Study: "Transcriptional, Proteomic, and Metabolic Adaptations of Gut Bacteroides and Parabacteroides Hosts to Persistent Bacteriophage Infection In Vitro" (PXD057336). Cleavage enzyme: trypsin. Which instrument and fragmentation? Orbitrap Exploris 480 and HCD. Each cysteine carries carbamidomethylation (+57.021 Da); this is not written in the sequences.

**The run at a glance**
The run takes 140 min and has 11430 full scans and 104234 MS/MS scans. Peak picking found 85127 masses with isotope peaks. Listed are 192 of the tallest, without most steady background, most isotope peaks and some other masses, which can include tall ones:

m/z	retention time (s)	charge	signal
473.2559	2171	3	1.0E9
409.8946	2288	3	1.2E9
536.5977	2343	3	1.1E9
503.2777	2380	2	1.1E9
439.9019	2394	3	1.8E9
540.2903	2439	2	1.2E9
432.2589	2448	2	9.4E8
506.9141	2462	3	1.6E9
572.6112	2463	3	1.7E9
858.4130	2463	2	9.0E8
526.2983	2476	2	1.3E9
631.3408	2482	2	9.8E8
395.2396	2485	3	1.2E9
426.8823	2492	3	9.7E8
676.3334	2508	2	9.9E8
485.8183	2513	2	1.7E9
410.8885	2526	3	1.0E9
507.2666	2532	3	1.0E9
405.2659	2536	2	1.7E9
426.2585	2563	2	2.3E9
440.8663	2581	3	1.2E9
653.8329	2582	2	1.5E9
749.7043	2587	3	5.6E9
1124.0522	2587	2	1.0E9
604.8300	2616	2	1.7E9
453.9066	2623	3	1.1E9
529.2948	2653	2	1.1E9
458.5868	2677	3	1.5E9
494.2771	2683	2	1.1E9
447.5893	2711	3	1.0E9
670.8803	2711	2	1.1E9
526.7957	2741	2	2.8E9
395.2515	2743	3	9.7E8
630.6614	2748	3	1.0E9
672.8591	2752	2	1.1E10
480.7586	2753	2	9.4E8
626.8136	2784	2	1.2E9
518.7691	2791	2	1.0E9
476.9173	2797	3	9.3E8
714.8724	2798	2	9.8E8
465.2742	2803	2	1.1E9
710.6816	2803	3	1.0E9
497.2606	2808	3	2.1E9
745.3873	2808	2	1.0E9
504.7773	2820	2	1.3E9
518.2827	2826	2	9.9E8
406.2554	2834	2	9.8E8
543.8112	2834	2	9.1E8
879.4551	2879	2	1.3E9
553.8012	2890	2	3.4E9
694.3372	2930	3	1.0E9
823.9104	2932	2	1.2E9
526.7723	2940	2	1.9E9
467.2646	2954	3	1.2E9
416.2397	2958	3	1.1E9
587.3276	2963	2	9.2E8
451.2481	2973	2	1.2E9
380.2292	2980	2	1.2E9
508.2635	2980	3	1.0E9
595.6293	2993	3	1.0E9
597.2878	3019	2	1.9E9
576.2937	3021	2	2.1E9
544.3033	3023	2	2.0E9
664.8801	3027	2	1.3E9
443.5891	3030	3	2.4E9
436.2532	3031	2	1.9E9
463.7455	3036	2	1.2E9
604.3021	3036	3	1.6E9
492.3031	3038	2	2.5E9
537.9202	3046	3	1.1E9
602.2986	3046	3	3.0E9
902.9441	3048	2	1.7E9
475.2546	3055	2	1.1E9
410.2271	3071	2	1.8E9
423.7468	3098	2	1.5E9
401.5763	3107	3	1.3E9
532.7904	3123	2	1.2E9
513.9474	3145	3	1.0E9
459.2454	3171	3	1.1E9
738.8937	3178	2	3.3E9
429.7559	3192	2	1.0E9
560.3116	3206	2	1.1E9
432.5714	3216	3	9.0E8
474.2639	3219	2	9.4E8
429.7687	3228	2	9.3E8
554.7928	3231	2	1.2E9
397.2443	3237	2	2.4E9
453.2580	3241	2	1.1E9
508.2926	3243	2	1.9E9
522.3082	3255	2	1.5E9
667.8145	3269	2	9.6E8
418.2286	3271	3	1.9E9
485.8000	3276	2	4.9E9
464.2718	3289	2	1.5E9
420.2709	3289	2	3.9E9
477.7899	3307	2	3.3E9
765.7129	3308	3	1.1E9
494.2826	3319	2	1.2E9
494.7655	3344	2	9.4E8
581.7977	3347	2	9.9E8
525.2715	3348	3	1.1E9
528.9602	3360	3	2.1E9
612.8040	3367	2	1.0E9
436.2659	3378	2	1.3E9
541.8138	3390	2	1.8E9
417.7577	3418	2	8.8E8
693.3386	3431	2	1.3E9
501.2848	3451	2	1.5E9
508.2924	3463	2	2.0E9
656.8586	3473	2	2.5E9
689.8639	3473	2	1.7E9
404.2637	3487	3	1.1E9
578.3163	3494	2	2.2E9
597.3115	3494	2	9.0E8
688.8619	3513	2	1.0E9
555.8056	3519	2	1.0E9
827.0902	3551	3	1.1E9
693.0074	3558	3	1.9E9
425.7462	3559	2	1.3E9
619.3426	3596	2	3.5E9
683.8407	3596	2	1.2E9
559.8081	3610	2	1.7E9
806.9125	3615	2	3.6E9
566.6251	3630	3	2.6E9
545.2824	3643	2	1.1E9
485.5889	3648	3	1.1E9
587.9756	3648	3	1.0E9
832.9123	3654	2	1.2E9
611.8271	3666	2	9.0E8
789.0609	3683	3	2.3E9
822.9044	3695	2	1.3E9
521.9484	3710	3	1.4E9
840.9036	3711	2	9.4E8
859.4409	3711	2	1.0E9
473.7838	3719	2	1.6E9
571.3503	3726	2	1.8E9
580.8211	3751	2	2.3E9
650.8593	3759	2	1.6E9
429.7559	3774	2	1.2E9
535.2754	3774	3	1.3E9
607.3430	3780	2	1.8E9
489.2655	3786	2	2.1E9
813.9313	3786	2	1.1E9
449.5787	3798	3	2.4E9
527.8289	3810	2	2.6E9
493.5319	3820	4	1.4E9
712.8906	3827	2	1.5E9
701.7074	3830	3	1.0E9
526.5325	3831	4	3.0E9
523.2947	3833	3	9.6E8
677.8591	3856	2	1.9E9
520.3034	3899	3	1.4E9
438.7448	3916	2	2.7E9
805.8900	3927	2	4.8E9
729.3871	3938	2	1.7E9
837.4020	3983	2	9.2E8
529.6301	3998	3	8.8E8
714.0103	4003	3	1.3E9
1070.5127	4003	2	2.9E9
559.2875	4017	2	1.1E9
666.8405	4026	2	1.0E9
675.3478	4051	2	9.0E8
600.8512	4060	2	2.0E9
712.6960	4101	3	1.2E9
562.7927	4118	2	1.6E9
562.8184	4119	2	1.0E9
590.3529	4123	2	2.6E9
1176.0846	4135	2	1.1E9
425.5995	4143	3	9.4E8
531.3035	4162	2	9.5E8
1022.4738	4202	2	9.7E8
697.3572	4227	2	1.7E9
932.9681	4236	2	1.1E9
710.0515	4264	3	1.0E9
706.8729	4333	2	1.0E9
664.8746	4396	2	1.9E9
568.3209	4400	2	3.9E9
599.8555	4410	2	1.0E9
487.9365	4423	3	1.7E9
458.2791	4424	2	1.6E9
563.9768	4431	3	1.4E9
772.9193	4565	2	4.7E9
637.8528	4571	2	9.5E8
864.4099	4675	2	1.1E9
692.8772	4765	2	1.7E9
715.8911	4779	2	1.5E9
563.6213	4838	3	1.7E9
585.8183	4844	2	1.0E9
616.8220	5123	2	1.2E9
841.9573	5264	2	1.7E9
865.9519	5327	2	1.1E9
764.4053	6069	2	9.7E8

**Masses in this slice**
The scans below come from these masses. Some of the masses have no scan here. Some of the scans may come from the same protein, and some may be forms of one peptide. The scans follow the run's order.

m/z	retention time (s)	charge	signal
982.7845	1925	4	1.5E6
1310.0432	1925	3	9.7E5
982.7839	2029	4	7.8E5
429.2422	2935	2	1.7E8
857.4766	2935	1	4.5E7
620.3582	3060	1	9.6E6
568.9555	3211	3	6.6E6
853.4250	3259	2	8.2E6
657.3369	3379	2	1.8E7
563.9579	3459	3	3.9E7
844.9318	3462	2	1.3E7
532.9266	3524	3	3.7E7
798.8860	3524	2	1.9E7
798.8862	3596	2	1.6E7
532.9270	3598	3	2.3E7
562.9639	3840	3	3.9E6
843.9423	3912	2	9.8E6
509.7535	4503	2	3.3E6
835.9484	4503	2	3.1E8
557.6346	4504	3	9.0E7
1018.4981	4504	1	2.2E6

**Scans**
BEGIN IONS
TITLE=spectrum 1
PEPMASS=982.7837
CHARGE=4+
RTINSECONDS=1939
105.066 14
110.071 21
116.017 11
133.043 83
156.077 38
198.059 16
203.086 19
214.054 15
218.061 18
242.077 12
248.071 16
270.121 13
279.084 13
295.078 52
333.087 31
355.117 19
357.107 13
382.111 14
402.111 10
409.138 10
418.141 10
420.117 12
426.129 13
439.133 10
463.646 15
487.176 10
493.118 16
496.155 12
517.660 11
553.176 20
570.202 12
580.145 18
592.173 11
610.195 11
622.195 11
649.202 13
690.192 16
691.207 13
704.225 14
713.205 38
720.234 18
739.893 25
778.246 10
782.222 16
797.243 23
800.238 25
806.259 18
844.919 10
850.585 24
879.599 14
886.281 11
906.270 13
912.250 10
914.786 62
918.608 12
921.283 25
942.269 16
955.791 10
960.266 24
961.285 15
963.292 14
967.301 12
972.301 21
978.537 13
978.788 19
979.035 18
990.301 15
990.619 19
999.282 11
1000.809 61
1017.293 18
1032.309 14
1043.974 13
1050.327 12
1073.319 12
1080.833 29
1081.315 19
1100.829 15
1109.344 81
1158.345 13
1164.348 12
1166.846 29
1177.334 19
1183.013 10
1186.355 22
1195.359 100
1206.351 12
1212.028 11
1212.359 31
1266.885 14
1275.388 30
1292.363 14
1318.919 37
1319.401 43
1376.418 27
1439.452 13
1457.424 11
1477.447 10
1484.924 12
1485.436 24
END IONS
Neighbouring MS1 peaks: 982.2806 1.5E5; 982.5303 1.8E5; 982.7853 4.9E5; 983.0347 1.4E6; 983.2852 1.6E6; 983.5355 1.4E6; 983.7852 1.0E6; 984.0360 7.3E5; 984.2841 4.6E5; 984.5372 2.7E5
Proposed sequence: M(ox)M(ox)SGGGCSCGCDSCGDGCGDGCGDHDHEGCGCGCNH
Probability correct: 99%
Not ruled out: none
Identified fragments: 110.071: imm. H | 133.043: imm. C(cam) | 156.077: y1 | 218.061: int. GC | 248.071: int. CS | 270.121: y2 | 295.078: b2 | 333.087: int. GCD | 382.111: b3 | 420.117: int. GCDS | 439.133: b4 | 487.176: y4 | 493.118: int. CGCD | 496.155: b5 | 553.176: b6 | 610.195: y16+++ | 704.225: y6 | 713.205: b7 | 720.234: y12++ | 739.893: y20+++ | 778.246: y21+++ | 782.222: b8-H2O | 797.243: y22+++ | 800.238: b8 | 806.259: y14++ | 850.585: y23+++ | 879.599: y24+++ | 886.281: y15++ | 906.270: y16-NH3++ | 914.786: y16++ | 921.283: y8 | 942.269: b9-H2O | 960.266: b9 | 963.292: y17-H2O++ | 972.301: y17++ | 978.537: prec-NH3++++ | 978.788: prec-NH3++++ 13C | 979.035: prec-NH3++++ 13C2 | 990.301: y27+++ | 999.282: b10-H2O | 1000.809: y18++ | 1017.293: b10 | 1032.309: y9-H2O | 1050.327: y9 | 1080.833: y19++ | 1100.829: y20-NH3++ | 1109.344: y20++ | 1158.345: y21-NH3++ | 1166.846: y21++ | 1177.334: b11 | 1183.013: y33+++ | 1186.355: y22-H2O++ | 1195.359: y22++ | 1212.028: y34+++ | 1212.359: y34+++ 13C | 1266.885: y23-NH3++ | 1275.388: y23++ | 1292.363: b12 | 1376.418: y25++ | 1439.452: y12 | 1484.924: y27++ | 1485.436: y27++ 13C

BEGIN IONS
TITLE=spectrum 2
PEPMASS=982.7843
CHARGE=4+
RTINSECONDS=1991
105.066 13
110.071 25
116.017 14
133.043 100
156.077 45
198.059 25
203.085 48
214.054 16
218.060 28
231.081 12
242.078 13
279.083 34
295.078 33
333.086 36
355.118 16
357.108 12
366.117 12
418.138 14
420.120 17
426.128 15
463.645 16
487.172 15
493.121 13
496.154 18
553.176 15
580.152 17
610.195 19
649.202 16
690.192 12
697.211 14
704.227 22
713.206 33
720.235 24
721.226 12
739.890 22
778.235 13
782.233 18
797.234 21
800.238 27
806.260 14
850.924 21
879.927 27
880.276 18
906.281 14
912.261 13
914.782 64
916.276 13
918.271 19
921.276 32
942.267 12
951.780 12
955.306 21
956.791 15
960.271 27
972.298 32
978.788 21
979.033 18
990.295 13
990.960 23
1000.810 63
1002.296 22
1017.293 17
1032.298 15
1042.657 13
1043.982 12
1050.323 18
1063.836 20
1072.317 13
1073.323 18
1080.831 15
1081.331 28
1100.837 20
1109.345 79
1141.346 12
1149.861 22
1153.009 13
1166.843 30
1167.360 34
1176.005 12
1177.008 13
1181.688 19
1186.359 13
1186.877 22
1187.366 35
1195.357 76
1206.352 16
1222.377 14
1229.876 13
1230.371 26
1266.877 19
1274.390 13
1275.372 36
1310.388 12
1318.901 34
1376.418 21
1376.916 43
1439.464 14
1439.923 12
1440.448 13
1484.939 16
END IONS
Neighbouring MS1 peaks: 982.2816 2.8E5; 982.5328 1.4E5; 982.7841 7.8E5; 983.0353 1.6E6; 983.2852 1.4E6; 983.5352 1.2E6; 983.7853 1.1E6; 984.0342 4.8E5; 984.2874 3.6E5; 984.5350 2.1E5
The same precursor as scan 1. Shared peaks include that scan's y21++, y21+++, y22++, y22+++, y23++, y25++, y27++ and y27+++.
Proposed sequence: M(ox)M(ox)SGGGCSCGCDSCGDGCGDGCGDHDHEGCGCGCNH
Probability correct: 99%
Not ruled out: none
Identified fragments: 110.071: imm. H | 133.043: imm. C(cam) | 156.077: y1 | 218.060: int. GC | 231.081: b2-CH4SO | 295.078: b2 | 333.086: int. GCD | 420.120: int. GCDS | 487.172: y4 | 493.121: int. CGCD | 496.154: b5 | 553.176: b6 | 610.195: y16+++ | 704.227: y6 | 713.206: b7 | 720.235: y12++ | 739.890: y20+++ | 778.235: y21+++ | 782.233: b8-H2O | 797.234: y22+++ | 800.238: b8 | 806.260: y14++ | 906.281: y16-NH3++ | 914.782: y16++ | 921.276: y8 | 942.267: b9-H2O | 960.271: b9 | 972.298: y17++ | 990.295: y27+++ | 1000.810: y18++ | 1017.293: b10 | 1032.298: y9-H2O | 1050.323: y9 | 1072.317: y19-NH3++ | 1080.831: y19++ | 1081.331: y19++ 13C | 1100.837: y20-NH3++ | 1109.345: y20++ | 1166.843: y21++ | 1186.359: y22-H2O++ | 1187.366: y10 | 1195.357: y22++ | 1266.877: y23-NH3++ | 1275.372: y23++ | 1310.388: y24-NH3++ | 1318.901: y24++ | 1376.418: y25++ | 1376.916: y25++ 13C | 1439.464: y12 | 1439.923: b27++ | 1484.939: y27++

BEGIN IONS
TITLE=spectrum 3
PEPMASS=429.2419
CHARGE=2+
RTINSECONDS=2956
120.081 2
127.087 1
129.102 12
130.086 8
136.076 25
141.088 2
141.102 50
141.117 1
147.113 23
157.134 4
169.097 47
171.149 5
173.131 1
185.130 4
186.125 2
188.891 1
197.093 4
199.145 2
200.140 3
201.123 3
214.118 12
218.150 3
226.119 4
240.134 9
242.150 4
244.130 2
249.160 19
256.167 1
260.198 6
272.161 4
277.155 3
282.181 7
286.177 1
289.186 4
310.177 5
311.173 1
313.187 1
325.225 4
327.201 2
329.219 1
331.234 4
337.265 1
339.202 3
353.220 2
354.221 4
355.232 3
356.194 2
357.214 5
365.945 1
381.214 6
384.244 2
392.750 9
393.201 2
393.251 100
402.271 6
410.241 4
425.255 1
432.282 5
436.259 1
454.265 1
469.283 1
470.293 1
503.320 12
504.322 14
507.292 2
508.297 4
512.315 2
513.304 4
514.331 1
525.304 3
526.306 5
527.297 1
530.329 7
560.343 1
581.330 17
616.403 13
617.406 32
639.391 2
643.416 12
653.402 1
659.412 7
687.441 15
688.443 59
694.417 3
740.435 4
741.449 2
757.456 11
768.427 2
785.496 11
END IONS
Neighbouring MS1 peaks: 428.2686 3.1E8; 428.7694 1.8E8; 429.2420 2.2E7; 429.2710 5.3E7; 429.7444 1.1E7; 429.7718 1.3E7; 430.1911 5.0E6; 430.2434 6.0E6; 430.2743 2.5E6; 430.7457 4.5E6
Proposed sequence: YITVAYK
Probability correct: 90%
Not ruled out: none
Identified fragments: 129.102: y1-H2O | 130.086: y1-NH3 | 136.076: imm. Y | 147.113: y1 | 249.160: a2 | 277.155: b2 | 310.177: y2 | 381.214: y3 | 581.330: y5 | 694.417: y6
Further peaks fit a co-eluting peptide: APALATAIK/2 at m/z 428.27, with 169.097: b2 | 240.134: b3 | 260.198: y2 | 331.234: y3 | 353.220: b4 | 432.282: y4 | 503.320: y5 | 525.304: b6 | 616.403: y6 | 687.441: y7

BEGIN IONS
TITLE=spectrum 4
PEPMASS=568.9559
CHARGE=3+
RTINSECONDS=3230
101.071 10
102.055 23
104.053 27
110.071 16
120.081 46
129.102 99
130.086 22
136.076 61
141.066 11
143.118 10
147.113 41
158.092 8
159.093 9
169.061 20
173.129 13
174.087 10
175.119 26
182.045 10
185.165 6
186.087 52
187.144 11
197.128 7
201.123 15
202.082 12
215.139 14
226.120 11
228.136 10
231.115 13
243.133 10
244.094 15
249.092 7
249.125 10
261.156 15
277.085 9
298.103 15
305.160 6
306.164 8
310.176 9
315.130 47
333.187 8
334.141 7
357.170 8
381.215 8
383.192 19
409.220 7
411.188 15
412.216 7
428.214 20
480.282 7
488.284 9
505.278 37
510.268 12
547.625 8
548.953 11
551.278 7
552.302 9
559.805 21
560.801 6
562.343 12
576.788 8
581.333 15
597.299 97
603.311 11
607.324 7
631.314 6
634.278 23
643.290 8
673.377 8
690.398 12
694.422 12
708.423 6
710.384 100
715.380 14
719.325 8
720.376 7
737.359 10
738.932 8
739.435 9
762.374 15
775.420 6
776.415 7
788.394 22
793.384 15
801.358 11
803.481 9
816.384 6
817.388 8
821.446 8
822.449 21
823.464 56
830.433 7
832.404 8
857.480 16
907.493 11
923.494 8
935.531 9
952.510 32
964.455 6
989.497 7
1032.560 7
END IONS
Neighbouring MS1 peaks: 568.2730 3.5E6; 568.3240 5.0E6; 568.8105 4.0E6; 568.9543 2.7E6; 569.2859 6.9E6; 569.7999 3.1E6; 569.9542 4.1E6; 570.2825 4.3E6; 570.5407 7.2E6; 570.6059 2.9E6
Against scan 3, the neutral mass is about 847.38 Da heavier. Shared peaks include that scan's y1, y2, y3, y5 and y6.
Proposed sequence: M(ox)ETVENKYITVAYK
Probability correct: 90%
Not ruled out: none
Identified fragments: 102.055: imm. E | 104.053: imm. M | 129.102: y1-H2O | 130.086: y1-NH3 | 136.076: imm. Y | 147.113: y1 | 249.092: a2 | 277.085: b2 | 310.176: y2 | 381.215: y3 | 480.282: y4 | 547.625: prec-CH4SO+++ | 581.333: y5 | 694.422: y6 | 857.480: y7
Further peaks fit a co-eluting peptide: ANELISTYAR/2 at m/z 569.30, with 175.119: y1 | 186.087: b2 | 315.130: b3 | 409.220: y3 | 428.214: b4 | 510.268: y4 | 597.299: y5 | 710.384: y6 | 823.464: y7 | 952.510: y8

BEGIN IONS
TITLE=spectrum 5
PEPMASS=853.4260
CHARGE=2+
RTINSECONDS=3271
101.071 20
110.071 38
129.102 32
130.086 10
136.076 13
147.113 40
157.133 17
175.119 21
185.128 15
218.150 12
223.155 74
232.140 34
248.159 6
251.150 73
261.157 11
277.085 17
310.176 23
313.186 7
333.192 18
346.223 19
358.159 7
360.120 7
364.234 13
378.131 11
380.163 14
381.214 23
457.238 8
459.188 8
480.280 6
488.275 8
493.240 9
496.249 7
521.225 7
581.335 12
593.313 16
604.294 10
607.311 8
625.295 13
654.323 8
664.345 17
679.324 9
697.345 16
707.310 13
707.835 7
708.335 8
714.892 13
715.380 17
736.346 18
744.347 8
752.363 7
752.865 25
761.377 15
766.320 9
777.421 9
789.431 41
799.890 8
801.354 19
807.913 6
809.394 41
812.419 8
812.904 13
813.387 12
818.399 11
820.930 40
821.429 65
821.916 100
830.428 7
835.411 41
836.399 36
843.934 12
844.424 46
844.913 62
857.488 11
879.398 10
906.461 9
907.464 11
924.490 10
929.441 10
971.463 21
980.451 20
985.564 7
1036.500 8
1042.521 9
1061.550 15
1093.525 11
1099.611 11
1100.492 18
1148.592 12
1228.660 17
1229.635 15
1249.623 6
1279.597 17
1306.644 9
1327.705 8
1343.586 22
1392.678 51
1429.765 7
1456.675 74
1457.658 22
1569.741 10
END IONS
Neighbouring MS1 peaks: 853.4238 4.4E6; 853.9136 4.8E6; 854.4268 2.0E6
Proposed sequence: M(ox)ETVENKYITVAYK isolated at M+1
Probability correct: 98%
Not ruled out: none
Identified fragments: 129.102: y1-H2O | 130.086: y1-NH3 | 136.076: imm. Y | 147.113: y1 | 277.085: b2 | 310.176: y2 | 360.120: b3-H2O | 378.131: b3 | 381.214: y3 | 459.188: b4-H2O | 480.280: y4 | 581.335: y5 | 604.294: b10-H2O++ | 654.323: b11-NH3++ | 714.892: y12++ | 820.930: prec-CH4SO++ | 821.429: prec-CH4SO++ 13C | 843.934: prec-H2O++ | 844.424: prec-NH3++ | 857.488: y7 | 985.564: y8 | 1099.611: y9 | 1228.660: y10 | 1306.644: b11-H2O | 1327.705: y11

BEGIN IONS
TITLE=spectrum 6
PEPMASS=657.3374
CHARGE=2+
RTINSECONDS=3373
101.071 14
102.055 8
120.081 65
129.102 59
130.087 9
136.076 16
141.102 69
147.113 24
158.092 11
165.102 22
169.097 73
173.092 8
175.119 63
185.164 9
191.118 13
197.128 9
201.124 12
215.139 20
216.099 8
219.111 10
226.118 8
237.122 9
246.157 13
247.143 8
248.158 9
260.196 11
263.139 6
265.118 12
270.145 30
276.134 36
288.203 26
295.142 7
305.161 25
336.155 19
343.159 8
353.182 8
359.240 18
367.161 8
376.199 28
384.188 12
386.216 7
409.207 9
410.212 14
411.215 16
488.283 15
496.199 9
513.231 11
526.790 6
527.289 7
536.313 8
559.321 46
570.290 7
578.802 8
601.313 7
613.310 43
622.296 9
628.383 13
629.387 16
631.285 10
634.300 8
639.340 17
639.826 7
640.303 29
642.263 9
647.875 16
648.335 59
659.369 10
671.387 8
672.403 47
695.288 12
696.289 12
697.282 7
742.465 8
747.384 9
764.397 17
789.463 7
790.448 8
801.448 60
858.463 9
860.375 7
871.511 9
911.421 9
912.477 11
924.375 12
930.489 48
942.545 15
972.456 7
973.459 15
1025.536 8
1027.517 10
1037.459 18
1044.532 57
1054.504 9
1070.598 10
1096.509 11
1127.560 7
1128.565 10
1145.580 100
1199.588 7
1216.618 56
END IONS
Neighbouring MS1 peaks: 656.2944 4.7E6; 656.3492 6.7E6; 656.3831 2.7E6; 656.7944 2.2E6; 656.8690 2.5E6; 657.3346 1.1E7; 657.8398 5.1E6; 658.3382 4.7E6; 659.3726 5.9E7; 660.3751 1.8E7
Proposed sequence: PATNEELAEIAR
Probability correct: 99%
Not ruled out: none
Identified fragments: 102.055: imm. E | 141.102: a2 | 158.092: y1-NH3 | 169.097: b2 | 173.092: int. AT | 175.119: y1 | 216.099: int. TN | 246.157: y2 | 270.145: b3 | 359.240: y3 | 367.161: b4-NH3 | 384.188: b4 | 488.283: y4 | 496.199: b5-NH3 | 513.231: b5 | 559.321: y5 | 648.335: prec-H2O++ | 672.403: y6 | 801.448: y7 | 912.477: y8-H2O | 930.489: y8 | 1044.532: y9 | 1127.560: y10-H2O | 1145.580: y10 | 1199.588: y11-NH3 | 1216.618: y11

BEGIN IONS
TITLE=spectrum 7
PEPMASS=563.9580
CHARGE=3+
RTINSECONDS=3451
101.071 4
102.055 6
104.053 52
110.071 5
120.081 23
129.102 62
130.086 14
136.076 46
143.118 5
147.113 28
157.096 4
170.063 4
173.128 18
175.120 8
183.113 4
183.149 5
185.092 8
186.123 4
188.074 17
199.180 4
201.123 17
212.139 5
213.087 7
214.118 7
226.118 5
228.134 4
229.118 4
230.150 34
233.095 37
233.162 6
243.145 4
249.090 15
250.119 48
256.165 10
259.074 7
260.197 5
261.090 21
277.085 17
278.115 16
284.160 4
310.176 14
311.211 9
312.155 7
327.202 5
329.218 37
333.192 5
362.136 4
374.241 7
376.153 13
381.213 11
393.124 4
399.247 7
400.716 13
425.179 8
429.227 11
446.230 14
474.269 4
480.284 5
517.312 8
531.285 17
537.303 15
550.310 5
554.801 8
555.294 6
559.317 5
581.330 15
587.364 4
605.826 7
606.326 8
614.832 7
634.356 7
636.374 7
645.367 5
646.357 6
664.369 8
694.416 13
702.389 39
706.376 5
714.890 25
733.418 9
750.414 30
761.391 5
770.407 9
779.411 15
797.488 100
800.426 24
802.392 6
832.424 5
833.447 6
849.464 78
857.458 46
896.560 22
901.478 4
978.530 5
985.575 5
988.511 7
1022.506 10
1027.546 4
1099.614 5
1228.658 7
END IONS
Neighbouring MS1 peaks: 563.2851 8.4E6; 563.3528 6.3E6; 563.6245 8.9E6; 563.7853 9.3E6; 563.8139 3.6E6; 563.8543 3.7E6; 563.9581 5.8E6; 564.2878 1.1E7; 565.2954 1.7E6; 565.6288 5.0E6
Proposed sequence: METVENKYITVAYK isolated at M+1
Probability correct: 99%
Not ruled out: none
Identified fragments: 102.055: imm. E | 104.053: imm. M | 129.102: y1-H2O | 130.086: y1-NH3 | 136.076: imm. Y | 147.113: y1 | 233.095: a2 | 261.090: b2 | 310.176: y2 | 362.136: b3 | 381.213: y3 | 480.284: y4 | 550.310: y9++ | 581.330: y5 | 605.826: y10-H2O++ | 606.326: y10-H2O++ 13C | 614.832: y10++ | 664.369: y11++ | 694.416: y6 | 706.376: y12-NH3++ | 714.890: y12++ | 770.407: y13-H2O++ | 779.411: y13++ | 985.575: y8 | 1099.614: y9 | 1228.658: y10

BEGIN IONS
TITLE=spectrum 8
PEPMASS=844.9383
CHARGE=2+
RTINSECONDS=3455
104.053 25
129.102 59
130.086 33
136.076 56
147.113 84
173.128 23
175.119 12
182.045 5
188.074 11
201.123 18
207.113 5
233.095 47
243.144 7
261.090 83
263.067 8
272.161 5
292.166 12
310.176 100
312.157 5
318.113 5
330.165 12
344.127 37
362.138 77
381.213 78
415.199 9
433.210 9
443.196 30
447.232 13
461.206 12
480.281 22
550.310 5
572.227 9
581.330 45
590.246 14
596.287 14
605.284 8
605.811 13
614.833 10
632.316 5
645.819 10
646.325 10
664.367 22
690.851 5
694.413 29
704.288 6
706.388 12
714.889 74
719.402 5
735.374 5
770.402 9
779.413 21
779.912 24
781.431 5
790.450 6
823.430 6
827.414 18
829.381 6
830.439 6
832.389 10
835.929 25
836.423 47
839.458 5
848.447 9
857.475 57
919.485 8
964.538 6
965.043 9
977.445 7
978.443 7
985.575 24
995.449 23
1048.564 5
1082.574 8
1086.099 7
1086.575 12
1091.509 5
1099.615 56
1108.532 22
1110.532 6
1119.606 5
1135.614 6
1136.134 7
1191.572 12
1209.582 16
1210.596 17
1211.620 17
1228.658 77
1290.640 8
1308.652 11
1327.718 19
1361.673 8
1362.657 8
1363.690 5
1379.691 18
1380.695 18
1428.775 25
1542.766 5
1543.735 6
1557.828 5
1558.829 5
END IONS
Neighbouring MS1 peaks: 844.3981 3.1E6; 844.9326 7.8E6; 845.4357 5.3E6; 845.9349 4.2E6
Relative to scan 4, this peptide measures about 15.98 Da lighter. The peaks in common include that scan's y1, y2, y3, y4, y5, y6 and y7.
Proposed sequence: METVENKYITVAYK
Probability correct: 90%
Not ruled out: none
Identified fragments: 104.053: imm. M | 129.102: y1-H2O | 130.086: y1-NH3 | 136.076: imm. Y | 147.113: y1 | 173.128: int. TV-CO | 201.123: int. TV | 233.095: a2 | 243.144: int. NK | 261.090: b2 | 272.161: int. TVA | 292.166: y2-H2O | 310.176: y2 | 312.157: int. ETV-H2O | 330.165: int. ETV | 344.127: b3-H2O | 362.138: b3 | 381.213: y3 | 433.210: a4 | 443.196: b4-H2O | 461.206: b4 | 480.281: y4 | 550.310: y9++ | 581.330: y5 | 590.246: b5 | 596.287: b10-H2O++ | 614.833: y10++ | 645.819: b11-H2O++ | 646.325: b11-H2O++ 13C | 664.367: y11++ | 694.413: y6 | 704.288: b6 | 714.889: y12++ | 770.402: y13-H2O++ | 779.413: y13++ | 779.912: y13++ 13C | 832.389: b7 | 835.929: prec-H2O++ | 836.423: prec-NH3++ | 857.475: y7 | 977.445: b8-H2O | 978.443: b8-H2O 13C | 985.575: y8 | 995.449: b8 | 1091.509: b9-NH3 | 1099.615: y9 | 1108.532: b9 | 1191.572: b10-H2O | 1209.582: b10 | 1211.620: y10-NH3 | 1228.658: y10 | 1290.640: b11-H2O | 1308.652: b11 | 1327.718: y11 | 1361.673: b12-H2O | 1362.657: b12-NH3 | 1379.691: b12 | 1380.695: b12 13C | 1428.775: y12 | 1557.828: y13 | 1558.829: y13 13C

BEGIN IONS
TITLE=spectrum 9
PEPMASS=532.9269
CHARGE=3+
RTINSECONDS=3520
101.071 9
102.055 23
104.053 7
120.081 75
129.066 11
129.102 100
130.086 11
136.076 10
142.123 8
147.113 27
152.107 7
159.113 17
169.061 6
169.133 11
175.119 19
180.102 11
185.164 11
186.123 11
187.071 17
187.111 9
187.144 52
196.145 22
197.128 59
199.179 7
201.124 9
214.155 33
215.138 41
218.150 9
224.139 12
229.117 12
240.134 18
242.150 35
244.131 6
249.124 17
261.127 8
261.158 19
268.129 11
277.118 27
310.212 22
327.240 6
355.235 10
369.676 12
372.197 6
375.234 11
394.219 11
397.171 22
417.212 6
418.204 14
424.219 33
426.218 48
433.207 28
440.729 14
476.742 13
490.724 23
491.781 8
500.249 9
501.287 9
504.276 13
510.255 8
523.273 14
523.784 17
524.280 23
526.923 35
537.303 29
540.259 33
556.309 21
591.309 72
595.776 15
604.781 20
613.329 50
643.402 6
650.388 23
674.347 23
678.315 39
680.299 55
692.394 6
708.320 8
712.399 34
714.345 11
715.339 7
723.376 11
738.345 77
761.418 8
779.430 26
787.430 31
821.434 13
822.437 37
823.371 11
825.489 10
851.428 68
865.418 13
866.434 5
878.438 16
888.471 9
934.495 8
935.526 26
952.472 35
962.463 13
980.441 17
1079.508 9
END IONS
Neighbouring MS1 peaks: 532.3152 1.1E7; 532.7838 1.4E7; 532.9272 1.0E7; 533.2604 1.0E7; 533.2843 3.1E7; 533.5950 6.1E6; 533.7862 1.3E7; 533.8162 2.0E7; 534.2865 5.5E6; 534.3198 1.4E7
Proposed sequence: QIFEVDGKFDNER
Probability correct: 99%
Not ruled out: none
Identified fragments: 101.071: a1 | 102.055: imm. E | 120.081: imm. F | 175.119: y1 | 214.155: a2 | 224.139: b2-H2O | 242.150: b2 | 418.204: y3 | 433.207: y7++ | 490.724: y8++ | 500.249: b4-H2O | 526.923: prec-H2O+++ | 540.259: y9++ | 595.776: y10-H2O++ | 604.781: y10++ | 678.315: y11++ | 680.299: y5 | 714.345: b6-H2O | 865.418: y7 | 980.441: y8 | 1079.508: y9
Further peaks fit a co-eluting peptide: LTLM(ox)SESLR/2 at m/z 533.28, with 215.138: b2 | 375.234: y3 | 504.276: y4 | 591.309: y5 | 738.345: y6 | 851.428: y7 | 952.472: y8

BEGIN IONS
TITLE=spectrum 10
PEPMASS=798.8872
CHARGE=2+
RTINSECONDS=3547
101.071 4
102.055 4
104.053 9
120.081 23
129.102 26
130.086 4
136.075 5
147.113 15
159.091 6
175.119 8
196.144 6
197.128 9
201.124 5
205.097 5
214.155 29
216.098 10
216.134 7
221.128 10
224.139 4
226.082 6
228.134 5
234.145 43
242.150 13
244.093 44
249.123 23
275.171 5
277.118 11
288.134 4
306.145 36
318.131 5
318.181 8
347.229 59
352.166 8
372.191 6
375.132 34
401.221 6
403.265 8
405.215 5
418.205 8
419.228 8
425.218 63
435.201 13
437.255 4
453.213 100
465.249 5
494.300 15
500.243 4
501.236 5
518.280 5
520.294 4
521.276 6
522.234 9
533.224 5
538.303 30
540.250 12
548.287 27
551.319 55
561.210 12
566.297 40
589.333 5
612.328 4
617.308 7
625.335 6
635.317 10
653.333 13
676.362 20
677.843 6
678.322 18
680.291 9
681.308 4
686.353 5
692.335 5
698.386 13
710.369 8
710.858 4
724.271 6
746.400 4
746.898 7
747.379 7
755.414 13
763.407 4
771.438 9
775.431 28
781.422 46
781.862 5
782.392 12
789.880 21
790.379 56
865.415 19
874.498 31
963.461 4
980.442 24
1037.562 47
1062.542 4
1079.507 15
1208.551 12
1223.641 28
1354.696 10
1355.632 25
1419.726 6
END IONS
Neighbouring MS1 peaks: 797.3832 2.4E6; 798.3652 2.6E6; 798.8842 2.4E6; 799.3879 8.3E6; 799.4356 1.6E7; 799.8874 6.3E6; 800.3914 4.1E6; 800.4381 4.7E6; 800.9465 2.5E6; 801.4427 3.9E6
The same neutral mass as scan 9, at another charge and at about the same time. Recurring here: that scan's y1, y3, y5, y7, y8, y9, y9++ and y11++.
Proposed sequence: QIFEVDGKFDNER
Probability correct: 99%
Not ruled out: none
Identified fragments: 101.071: a1 | 102.055: imm. E | 120.081: imm. F | 175.119: y1 | 214.155: a2 | 224.139: b2-H2O | 242.150: b2 | 372.191: b3-NH3 | 418.205: y3 | 500.243: b4-H2O | 501.236: b4-NH3 | 533.224: y4 | 540.250: y9++ | 678.322: y11++ | 680.291: y5 | 789.880: prec-H2O++ | 790.379: prec-NH3++ | 865.415: y7 | 980.442: y8 | 1079.507: y9 | 1208.551: y10 | 1355.632: y11

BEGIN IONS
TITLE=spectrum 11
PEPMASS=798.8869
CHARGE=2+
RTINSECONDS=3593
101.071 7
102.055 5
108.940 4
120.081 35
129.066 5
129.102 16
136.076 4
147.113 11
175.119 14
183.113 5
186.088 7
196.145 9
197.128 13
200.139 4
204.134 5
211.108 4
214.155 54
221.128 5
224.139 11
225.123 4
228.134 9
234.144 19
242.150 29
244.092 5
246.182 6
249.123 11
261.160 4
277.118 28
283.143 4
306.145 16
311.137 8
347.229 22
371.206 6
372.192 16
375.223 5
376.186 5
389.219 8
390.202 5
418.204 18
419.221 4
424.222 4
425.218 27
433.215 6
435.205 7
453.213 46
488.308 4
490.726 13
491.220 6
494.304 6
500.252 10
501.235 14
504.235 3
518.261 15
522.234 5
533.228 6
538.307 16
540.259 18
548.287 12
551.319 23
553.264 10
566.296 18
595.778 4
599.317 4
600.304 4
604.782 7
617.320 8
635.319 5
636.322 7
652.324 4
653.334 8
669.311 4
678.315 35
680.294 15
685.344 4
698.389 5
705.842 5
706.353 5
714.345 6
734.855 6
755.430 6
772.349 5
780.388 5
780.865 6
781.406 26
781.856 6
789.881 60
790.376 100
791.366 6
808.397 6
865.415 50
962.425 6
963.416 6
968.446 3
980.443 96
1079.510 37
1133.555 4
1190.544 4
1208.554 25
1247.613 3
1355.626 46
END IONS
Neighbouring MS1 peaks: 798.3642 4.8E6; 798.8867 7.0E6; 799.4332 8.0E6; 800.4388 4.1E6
The same neutral mass as scan 9, at another charge. Shared peaks include that scan's y7, y7++, y8, y8++, y9, y9++, y10++ and y11++.
Proposed sequence: QIFEVDGKFDNER
Probability correct: 99%
Not ruled out: none
Identified fragments: 101.071: a1 | 102.055: imm. E | 120.081: imm. F | 175.119: y1 | 214.155: a2 | 224.139: b2-H2O | 225.123: b2-NH3 | 242.150: b2 | 244.092: int. NE | 249.123: int. FE-CO | 261.160: int. IF | 277.118: int. FE | 371.206: b3-H2O | 372.192: b3-NH3 | 376.186: int. FEV | 389.219: b3 | 390.202: int. IFE | 418.204: y3 | 433.215: y7++ | 490.726: y8++ | 500.252: b4-H2O | 501.235: b4-NH3 | 518.261: b4 | 533.228: y4 | 540.259: y9++ | 595.778: y10-H2O++ | 599.317: b5-H2O | 600.304: b5-NH3 | 604.782: y10++ | 669.311: y11-H2O++ | 678.315: y11++ | 680.294: y5 | 714.345: b6-H2O | 734.855: y12++ | 772.349: b7-NH3 | 789.881: prec-H2O++ | 790.376: prec-NH3++ | 791.366: y6-NH3 | 808.397: y6 | 865.415: y7 | 962.425: y8-H2O | 963.416: y8-NH3 | 980.443: y8 | 1079.510: y9 | 1190.544: y10-H2O | 1208.554: y10 | 1355.626: y11

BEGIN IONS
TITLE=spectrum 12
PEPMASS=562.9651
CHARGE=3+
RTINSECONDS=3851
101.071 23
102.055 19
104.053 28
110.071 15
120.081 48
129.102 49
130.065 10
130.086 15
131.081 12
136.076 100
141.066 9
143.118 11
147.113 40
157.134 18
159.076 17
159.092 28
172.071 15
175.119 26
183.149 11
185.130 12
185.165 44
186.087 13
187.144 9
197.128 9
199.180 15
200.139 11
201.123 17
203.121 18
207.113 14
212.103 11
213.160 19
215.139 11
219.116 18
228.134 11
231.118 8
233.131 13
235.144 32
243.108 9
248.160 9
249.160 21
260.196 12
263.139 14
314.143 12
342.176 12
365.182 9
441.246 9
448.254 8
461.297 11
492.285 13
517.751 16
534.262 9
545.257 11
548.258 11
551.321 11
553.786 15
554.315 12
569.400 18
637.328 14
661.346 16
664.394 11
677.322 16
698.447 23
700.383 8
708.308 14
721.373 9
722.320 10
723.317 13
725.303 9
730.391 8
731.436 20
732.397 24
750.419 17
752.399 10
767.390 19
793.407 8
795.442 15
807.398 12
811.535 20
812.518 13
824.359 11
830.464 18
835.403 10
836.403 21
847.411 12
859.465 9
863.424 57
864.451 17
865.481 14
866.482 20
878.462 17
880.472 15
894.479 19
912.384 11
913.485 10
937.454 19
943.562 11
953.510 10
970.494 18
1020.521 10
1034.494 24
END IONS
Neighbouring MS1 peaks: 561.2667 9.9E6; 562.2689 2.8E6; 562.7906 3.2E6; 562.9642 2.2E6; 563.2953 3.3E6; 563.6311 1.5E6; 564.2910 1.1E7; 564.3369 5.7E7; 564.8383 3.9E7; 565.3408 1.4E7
Proposed sequence: IVAGNVVPLM(ox)TSEGQR
Probability correct: 90%
Not ruled out: none
Identified fragments: 101.071: imm. Q | 102.055: imm. E | 104.053: imm. M | 175.119: y1 | 185.165: a2 | 213.160: b2 | 517.751: y9++ | 677.322: y6 | 824.359: y7 | 970.494: y9-CH4SO | 1034.494: y9
Further peaks fit a co-eluting peptide: ANQIEPVLLK/2 at m/z 562.84, with 147.113: y1 | 186.087: b2 | 260.196: y2 | 314.143: b3 | 569.400: y5 | 698.447: y6 | 752.399: b7 | 865.481: b8

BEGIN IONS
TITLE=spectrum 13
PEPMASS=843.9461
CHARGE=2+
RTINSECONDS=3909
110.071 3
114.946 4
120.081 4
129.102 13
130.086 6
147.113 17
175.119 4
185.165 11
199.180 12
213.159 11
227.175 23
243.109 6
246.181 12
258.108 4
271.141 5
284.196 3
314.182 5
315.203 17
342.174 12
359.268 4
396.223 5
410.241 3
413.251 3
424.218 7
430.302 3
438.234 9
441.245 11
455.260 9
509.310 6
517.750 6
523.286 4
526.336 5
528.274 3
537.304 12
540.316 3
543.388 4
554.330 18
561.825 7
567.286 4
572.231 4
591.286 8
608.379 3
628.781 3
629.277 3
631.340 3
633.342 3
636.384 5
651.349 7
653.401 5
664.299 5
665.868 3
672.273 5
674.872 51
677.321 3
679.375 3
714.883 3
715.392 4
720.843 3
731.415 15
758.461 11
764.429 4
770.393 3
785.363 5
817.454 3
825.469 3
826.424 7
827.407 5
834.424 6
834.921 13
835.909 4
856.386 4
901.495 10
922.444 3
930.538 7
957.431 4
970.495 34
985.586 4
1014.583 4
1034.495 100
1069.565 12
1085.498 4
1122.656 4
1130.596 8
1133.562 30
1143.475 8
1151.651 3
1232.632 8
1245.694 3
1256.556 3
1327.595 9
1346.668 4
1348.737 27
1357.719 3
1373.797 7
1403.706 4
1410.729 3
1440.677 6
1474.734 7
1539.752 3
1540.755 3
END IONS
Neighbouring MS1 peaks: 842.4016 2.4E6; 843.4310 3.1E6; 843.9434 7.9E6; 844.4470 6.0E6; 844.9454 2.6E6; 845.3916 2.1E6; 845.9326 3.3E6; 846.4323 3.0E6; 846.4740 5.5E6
Same neutral mass as scan 12, in a different charge state. Shared peaks include scan 12's b2, y1, y6, y9 and y9++.
Proposed sequence: IVAGNVVPLM(ox)TSEGQR
Probability correct: 99%
Not ruled out: none
Identified fragments: 175.119: y1 | 185.165: a2 | 213.159: b2 | 243.109: int. AGN | 271.141: int. GNV | 284.196: b3 | 410.241: int. NVVP | 438.234: b5-NH3 | 455.260: b5 | 517.750: y9++ | 526.336: a6 | 537.304: b6-NH3 | 554.330: b6 | 567.286: y10++ | 653.401: b7 | 677.321: y6 | 970.495: y9-CH4SO | 1034.495: y9 | 1069.565: y10-CH4SO | 1133.562: y10 | 1232.632: y11 | 1346.668: y12 | 1403.706: y13 | 1410.729: y14-CH4SO | 1474.734: y14

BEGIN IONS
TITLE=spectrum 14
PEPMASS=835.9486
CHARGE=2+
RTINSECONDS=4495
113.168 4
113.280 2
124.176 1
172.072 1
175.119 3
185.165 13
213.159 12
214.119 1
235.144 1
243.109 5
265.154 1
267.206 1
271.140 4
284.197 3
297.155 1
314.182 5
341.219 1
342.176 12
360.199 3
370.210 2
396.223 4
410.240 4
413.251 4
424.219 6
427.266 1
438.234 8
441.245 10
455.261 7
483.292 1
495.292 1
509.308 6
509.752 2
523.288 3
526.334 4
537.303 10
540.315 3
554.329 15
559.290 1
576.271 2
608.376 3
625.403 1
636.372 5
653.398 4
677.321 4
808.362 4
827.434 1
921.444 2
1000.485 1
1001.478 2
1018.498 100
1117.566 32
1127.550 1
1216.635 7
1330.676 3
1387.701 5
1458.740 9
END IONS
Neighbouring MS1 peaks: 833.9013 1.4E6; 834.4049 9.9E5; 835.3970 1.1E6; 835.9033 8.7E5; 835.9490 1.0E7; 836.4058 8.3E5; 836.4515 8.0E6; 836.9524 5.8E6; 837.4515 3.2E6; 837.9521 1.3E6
Compared with scan 12, this peptide measures about 15.99 Da lighter. Recurring here: that scan's b2, y1 and y6. Shifted by that mass, divided by the ion's charge: scan 12's y7 to 808.362, y9 to 1018.498, y9++ to 509.752.
Proposed sequence: IVAGNVVPLMTSEGQR
Probability correct: 99%
Not ruled out: none
Identified fragments: 172.072: int. GN | 175.119: y1 | 185.165: a2 | 213.159: b2 | 214.119: int. NV | 243.109: int. AGN | 271.140: int. GNV | 284.197: b3 | 341.219: b4 | 342.176: int. VAGN | 360.199: y3 | 370.210: int. GNVV | 410.240: int. NVVP | 427.266: a5 | 438.234: b5-NH3 | 455.261: b5 | 509.752: y9++ | 526.334: a6 | 537.303: b6-NH3 | 554.329: b6 | 559.290: y10++ | 576.271: y5 | 625.403: a7 | 636.372: b7-NH3 | 653.398: b7 | 677.321: y6 | 808.362: y7 | 827.434: prec-NH3++ | 921.444: y8 | 1000.485: y9-H2O | 1001.478: y9-NH3 | 1018.498: y9 | 1117.566: y10 | 1216.635: y11 | 1330.676: y12 | 1387.701: y13 | 1458.740: y14

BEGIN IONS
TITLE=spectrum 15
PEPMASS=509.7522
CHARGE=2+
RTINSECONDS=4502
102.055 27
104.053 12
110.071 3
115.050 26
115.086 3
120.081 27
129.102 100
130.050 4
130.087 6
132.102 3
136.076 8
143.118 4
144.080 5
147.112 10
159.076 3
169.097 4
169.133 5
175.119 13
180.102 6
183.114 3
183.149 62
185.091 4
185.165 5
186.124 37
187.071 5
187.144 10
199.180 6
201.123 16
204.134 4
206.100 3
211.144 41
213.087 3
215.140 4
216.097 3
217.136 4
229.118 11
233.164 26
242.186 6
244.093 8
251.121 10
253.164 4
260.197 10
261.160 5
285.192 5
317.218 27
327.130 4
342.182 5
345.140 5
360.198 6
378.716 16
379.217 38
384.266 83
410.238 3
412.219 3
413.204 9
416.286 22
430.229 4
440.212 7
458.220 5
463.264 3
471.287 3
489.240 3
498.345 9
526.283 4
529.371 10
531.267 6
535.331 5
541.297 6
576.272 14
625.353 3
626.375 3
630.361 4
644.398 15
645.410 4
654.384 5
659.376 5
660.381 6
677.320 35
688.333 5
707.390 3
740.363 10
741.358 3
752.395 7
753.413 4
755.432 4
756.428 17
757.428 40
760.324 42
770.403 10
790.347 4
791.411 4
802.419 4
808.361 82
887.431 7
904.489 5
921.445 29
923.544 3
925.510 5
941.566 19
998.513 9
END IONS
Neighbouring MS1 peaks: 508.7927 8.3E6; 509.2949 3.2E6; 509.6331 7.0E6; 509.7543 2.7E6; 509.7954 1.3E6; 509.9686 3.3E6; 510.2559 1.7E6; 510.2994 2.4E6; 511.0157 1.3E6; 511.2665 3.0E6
Compared with scan 14, this peptide measures about 652.39 Da lighter. The two peak together, so the shorter may have broken off the longer in the ion source. Recurring here: scan 14's y1, y3, y5, y6, y7 and y8.
Proposed sequence: PLMTSEGQR
Probability correct: 99%
Not ruled out: none
Identified fragments: 102.055: imm. E | 104.053: imm. M | 175.119: y1 | 183.149: a2 | 211.144: b2 | 342.182: b3 | 360.198: y3 | 489.240: y4 | 576.272: y5 | 677.320: y6 | 790.347: y7-H2O | 808.361: y7 | 921.445: y8

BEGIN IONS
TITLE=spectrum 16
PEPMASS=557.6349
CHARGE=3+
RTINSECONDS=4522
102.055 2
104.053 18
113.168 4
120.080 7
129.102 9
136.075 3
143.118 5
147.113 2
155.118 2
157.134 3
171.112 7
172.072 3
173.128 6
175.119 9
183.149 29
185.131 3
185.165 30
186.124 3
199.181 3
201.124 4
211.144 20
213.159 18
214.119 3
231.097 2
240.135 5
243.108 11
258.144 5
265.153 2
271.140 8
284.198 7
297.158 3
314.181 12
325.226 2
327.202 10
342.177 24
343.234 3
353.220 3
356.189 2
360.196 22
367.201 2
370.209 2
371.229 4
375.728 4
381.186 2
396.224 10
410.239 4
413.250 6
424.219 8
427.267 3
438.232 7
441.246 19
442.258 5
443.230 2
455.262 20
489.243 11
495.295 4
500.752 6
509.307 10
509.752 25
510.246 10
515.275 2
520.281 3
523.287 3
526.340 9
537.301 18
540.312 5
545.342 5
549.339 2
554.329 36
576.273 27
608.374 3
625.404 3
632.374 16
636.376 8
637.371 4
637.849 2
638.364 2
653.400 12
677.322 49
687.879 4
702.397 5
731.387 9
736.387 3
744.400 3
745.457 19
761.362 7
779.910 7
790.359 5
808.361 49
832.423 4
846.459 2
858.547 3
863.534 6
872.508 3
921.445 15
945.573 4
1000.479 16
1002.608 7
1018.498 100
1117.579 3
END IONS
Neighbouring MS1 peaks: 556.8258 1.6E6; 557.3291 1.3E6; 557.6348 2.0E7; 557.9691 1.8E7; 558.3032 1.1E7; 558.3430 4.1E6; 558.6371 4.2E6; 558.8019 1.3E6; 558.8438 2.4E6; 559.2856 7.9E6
The same neutral mass as scan 14, at another charge and at about the same time. The peaks in common include that scan's y1, y3, y5, y6, y7, y8, y9 and y9++.
Proposed sequence: IVAGNVVPLMTSEGQR
Probability correct: 99%
Not ruled out: none
Identified fragments: 102.055: imm. E | 104.053: imm. M | 172.072: int. GN | 175.119: y1 | 183.149: int. PL-CO | 185.165: a2 | 186.124: int. NV-CO | 211.144: int. PL | 213.159: b2 | 214.119: int. NV | 243.108: int. AGN | 271.140: int. GNV | 284.198: b3 | 342.177: int. VAGN | 360.196: y3 | 370.209: int. GNVV | 410.239: int. NVVP | 427.267: a5 | 438.232: b5-NH3 | 443.230: int. PLMT | 455.262: b5 | 489.243: y4 | 500.752: y9-H2O++ | 509.752: y9++ | 537.301: b6-NH3 | 554.329: b6 | 576.273: y5 | 625.404: a7 | 636.376: b7-NH3 | 653.400: b7 | 677.322: y6 | 808.361: y7 | 863.534: b9 | 921.445: y8 | 1000.479: y9-H2O | 1018.498: y9
Further peaks fit a co-eluting peptide: IGSILSGSIIR/2 at m/z 558.34, with 171.112: b2 | 258.144: b3 | 371.229: b4 | 545.342: y5 | 632.374: y6 | 745.457: y7 | 945.573: y9

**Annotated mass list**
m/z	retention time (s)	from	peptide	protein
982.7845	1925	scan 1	M(ox)M(ox)SGGGCSCGCDSCGDGCGDGCGDHDHEGCGCGCNH	Peptidyl-prolyl cis-trans isomerase (A0A412P214)
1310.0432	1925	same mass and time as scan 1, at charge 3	M(ox)M(ox)SGGGCSCGCDSCGDGCGDGCGDHDHEGCGCGCNH	Peptidyl-prolyl cis-trans isomerase (A0A412P214)
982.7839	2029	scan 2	M(ox)M(ox)SGGGCSCGCDSCGDGCGDGCGDHDHEGCGCGCNH	Peptidyl-prolyl cis-trans isomerase (A0A412P214)
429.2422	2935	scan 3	YITVAYK	Peptidyl-prolyl cis-trans isomerase (A0A412P214)
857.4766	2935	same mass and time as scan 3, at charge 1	YITVAYK	Peptidyl-prolyl cis-trans isomerase (A0A412P214)
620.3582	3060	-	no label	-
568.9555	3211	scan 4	M(ox)ETVENKYITVAYK	Peptidyl-prolyl cis-trans isomerase (A0A412P214)
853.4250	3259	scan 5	M(ox)ETVENKYITVAYK isolated at M+1	Peptidyl-prolyl cis-trans isomerase (A0A412P214)
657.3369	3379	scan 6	PATNEELAEIAR	Peptidyl-prolyl cis-trans isomerase (A0A412P214)
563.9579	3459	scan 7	METVENKYITVAYK isolated at M+1	Peptidyl-prolyl cis-trans isomerase (A0A412P214)
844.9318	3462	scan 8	METVENKYITVAYK	Peptidyl-prolyl cis-trans isomerase (A0A412P214)
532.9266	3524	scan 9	QIFEVDGKFDNER	Peptidyl-prolyl cis-trans isomerase (A0A412P214)
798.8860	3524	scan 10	QIFEVDGKFDNER	Peptidyl-prolyl cis-trans isomerase (A0A412P214)
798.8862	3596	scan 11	QIFEVDGKFDNER	Peptidyl-prolyl cis-trans isomerase (A0A412P214)
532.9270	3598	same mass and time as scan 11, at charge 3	QIFEVDGKFDNER	Peptidyl-prolyl cis-trans isomerase (A0A412P214)
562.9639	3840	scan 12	IVAGNVVPLM(ox)TSEGQR	Peptidyl-prolyl cis-trans isomerase (A0A412P214)
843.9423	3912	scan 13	IVAGNVVPLM(ox)TSEGQR	Peptidyl-prolyl cis-trans isomerase (A0A412P214)
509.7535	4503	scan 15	PLMTSEGQR	Peptidyl-prolyl cis-trans isomerase (A0A412P214)
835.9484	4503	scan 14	IVAGNVVPLMTSEGQR	Peptidyl-prolyl cis-trans isomerase (A0A412P214)
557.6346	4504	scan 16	IVAGNVVPLMTSEGQR	Peptidyl-prolyl cis-trans isomerase (A0A412P214)
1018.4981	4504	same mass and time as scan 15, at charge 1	PLMTSEGQR	Peptidyl-prolyl cis-trans isomerase (A0A412P214)

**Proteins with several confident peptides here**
- Scans 1, 2, 3, 4, 5, 6, 7, 8, 9, 10, 11, 12, 13, 14, 15 and 16: 7 peptides of Peptidyl-prolyl cis-trans isomerase (DWX27_18920, A0A412P214, Bacteroides intestinalis). These scans cover residues 1-14, 85-113 and 150-197 of its 197 residues.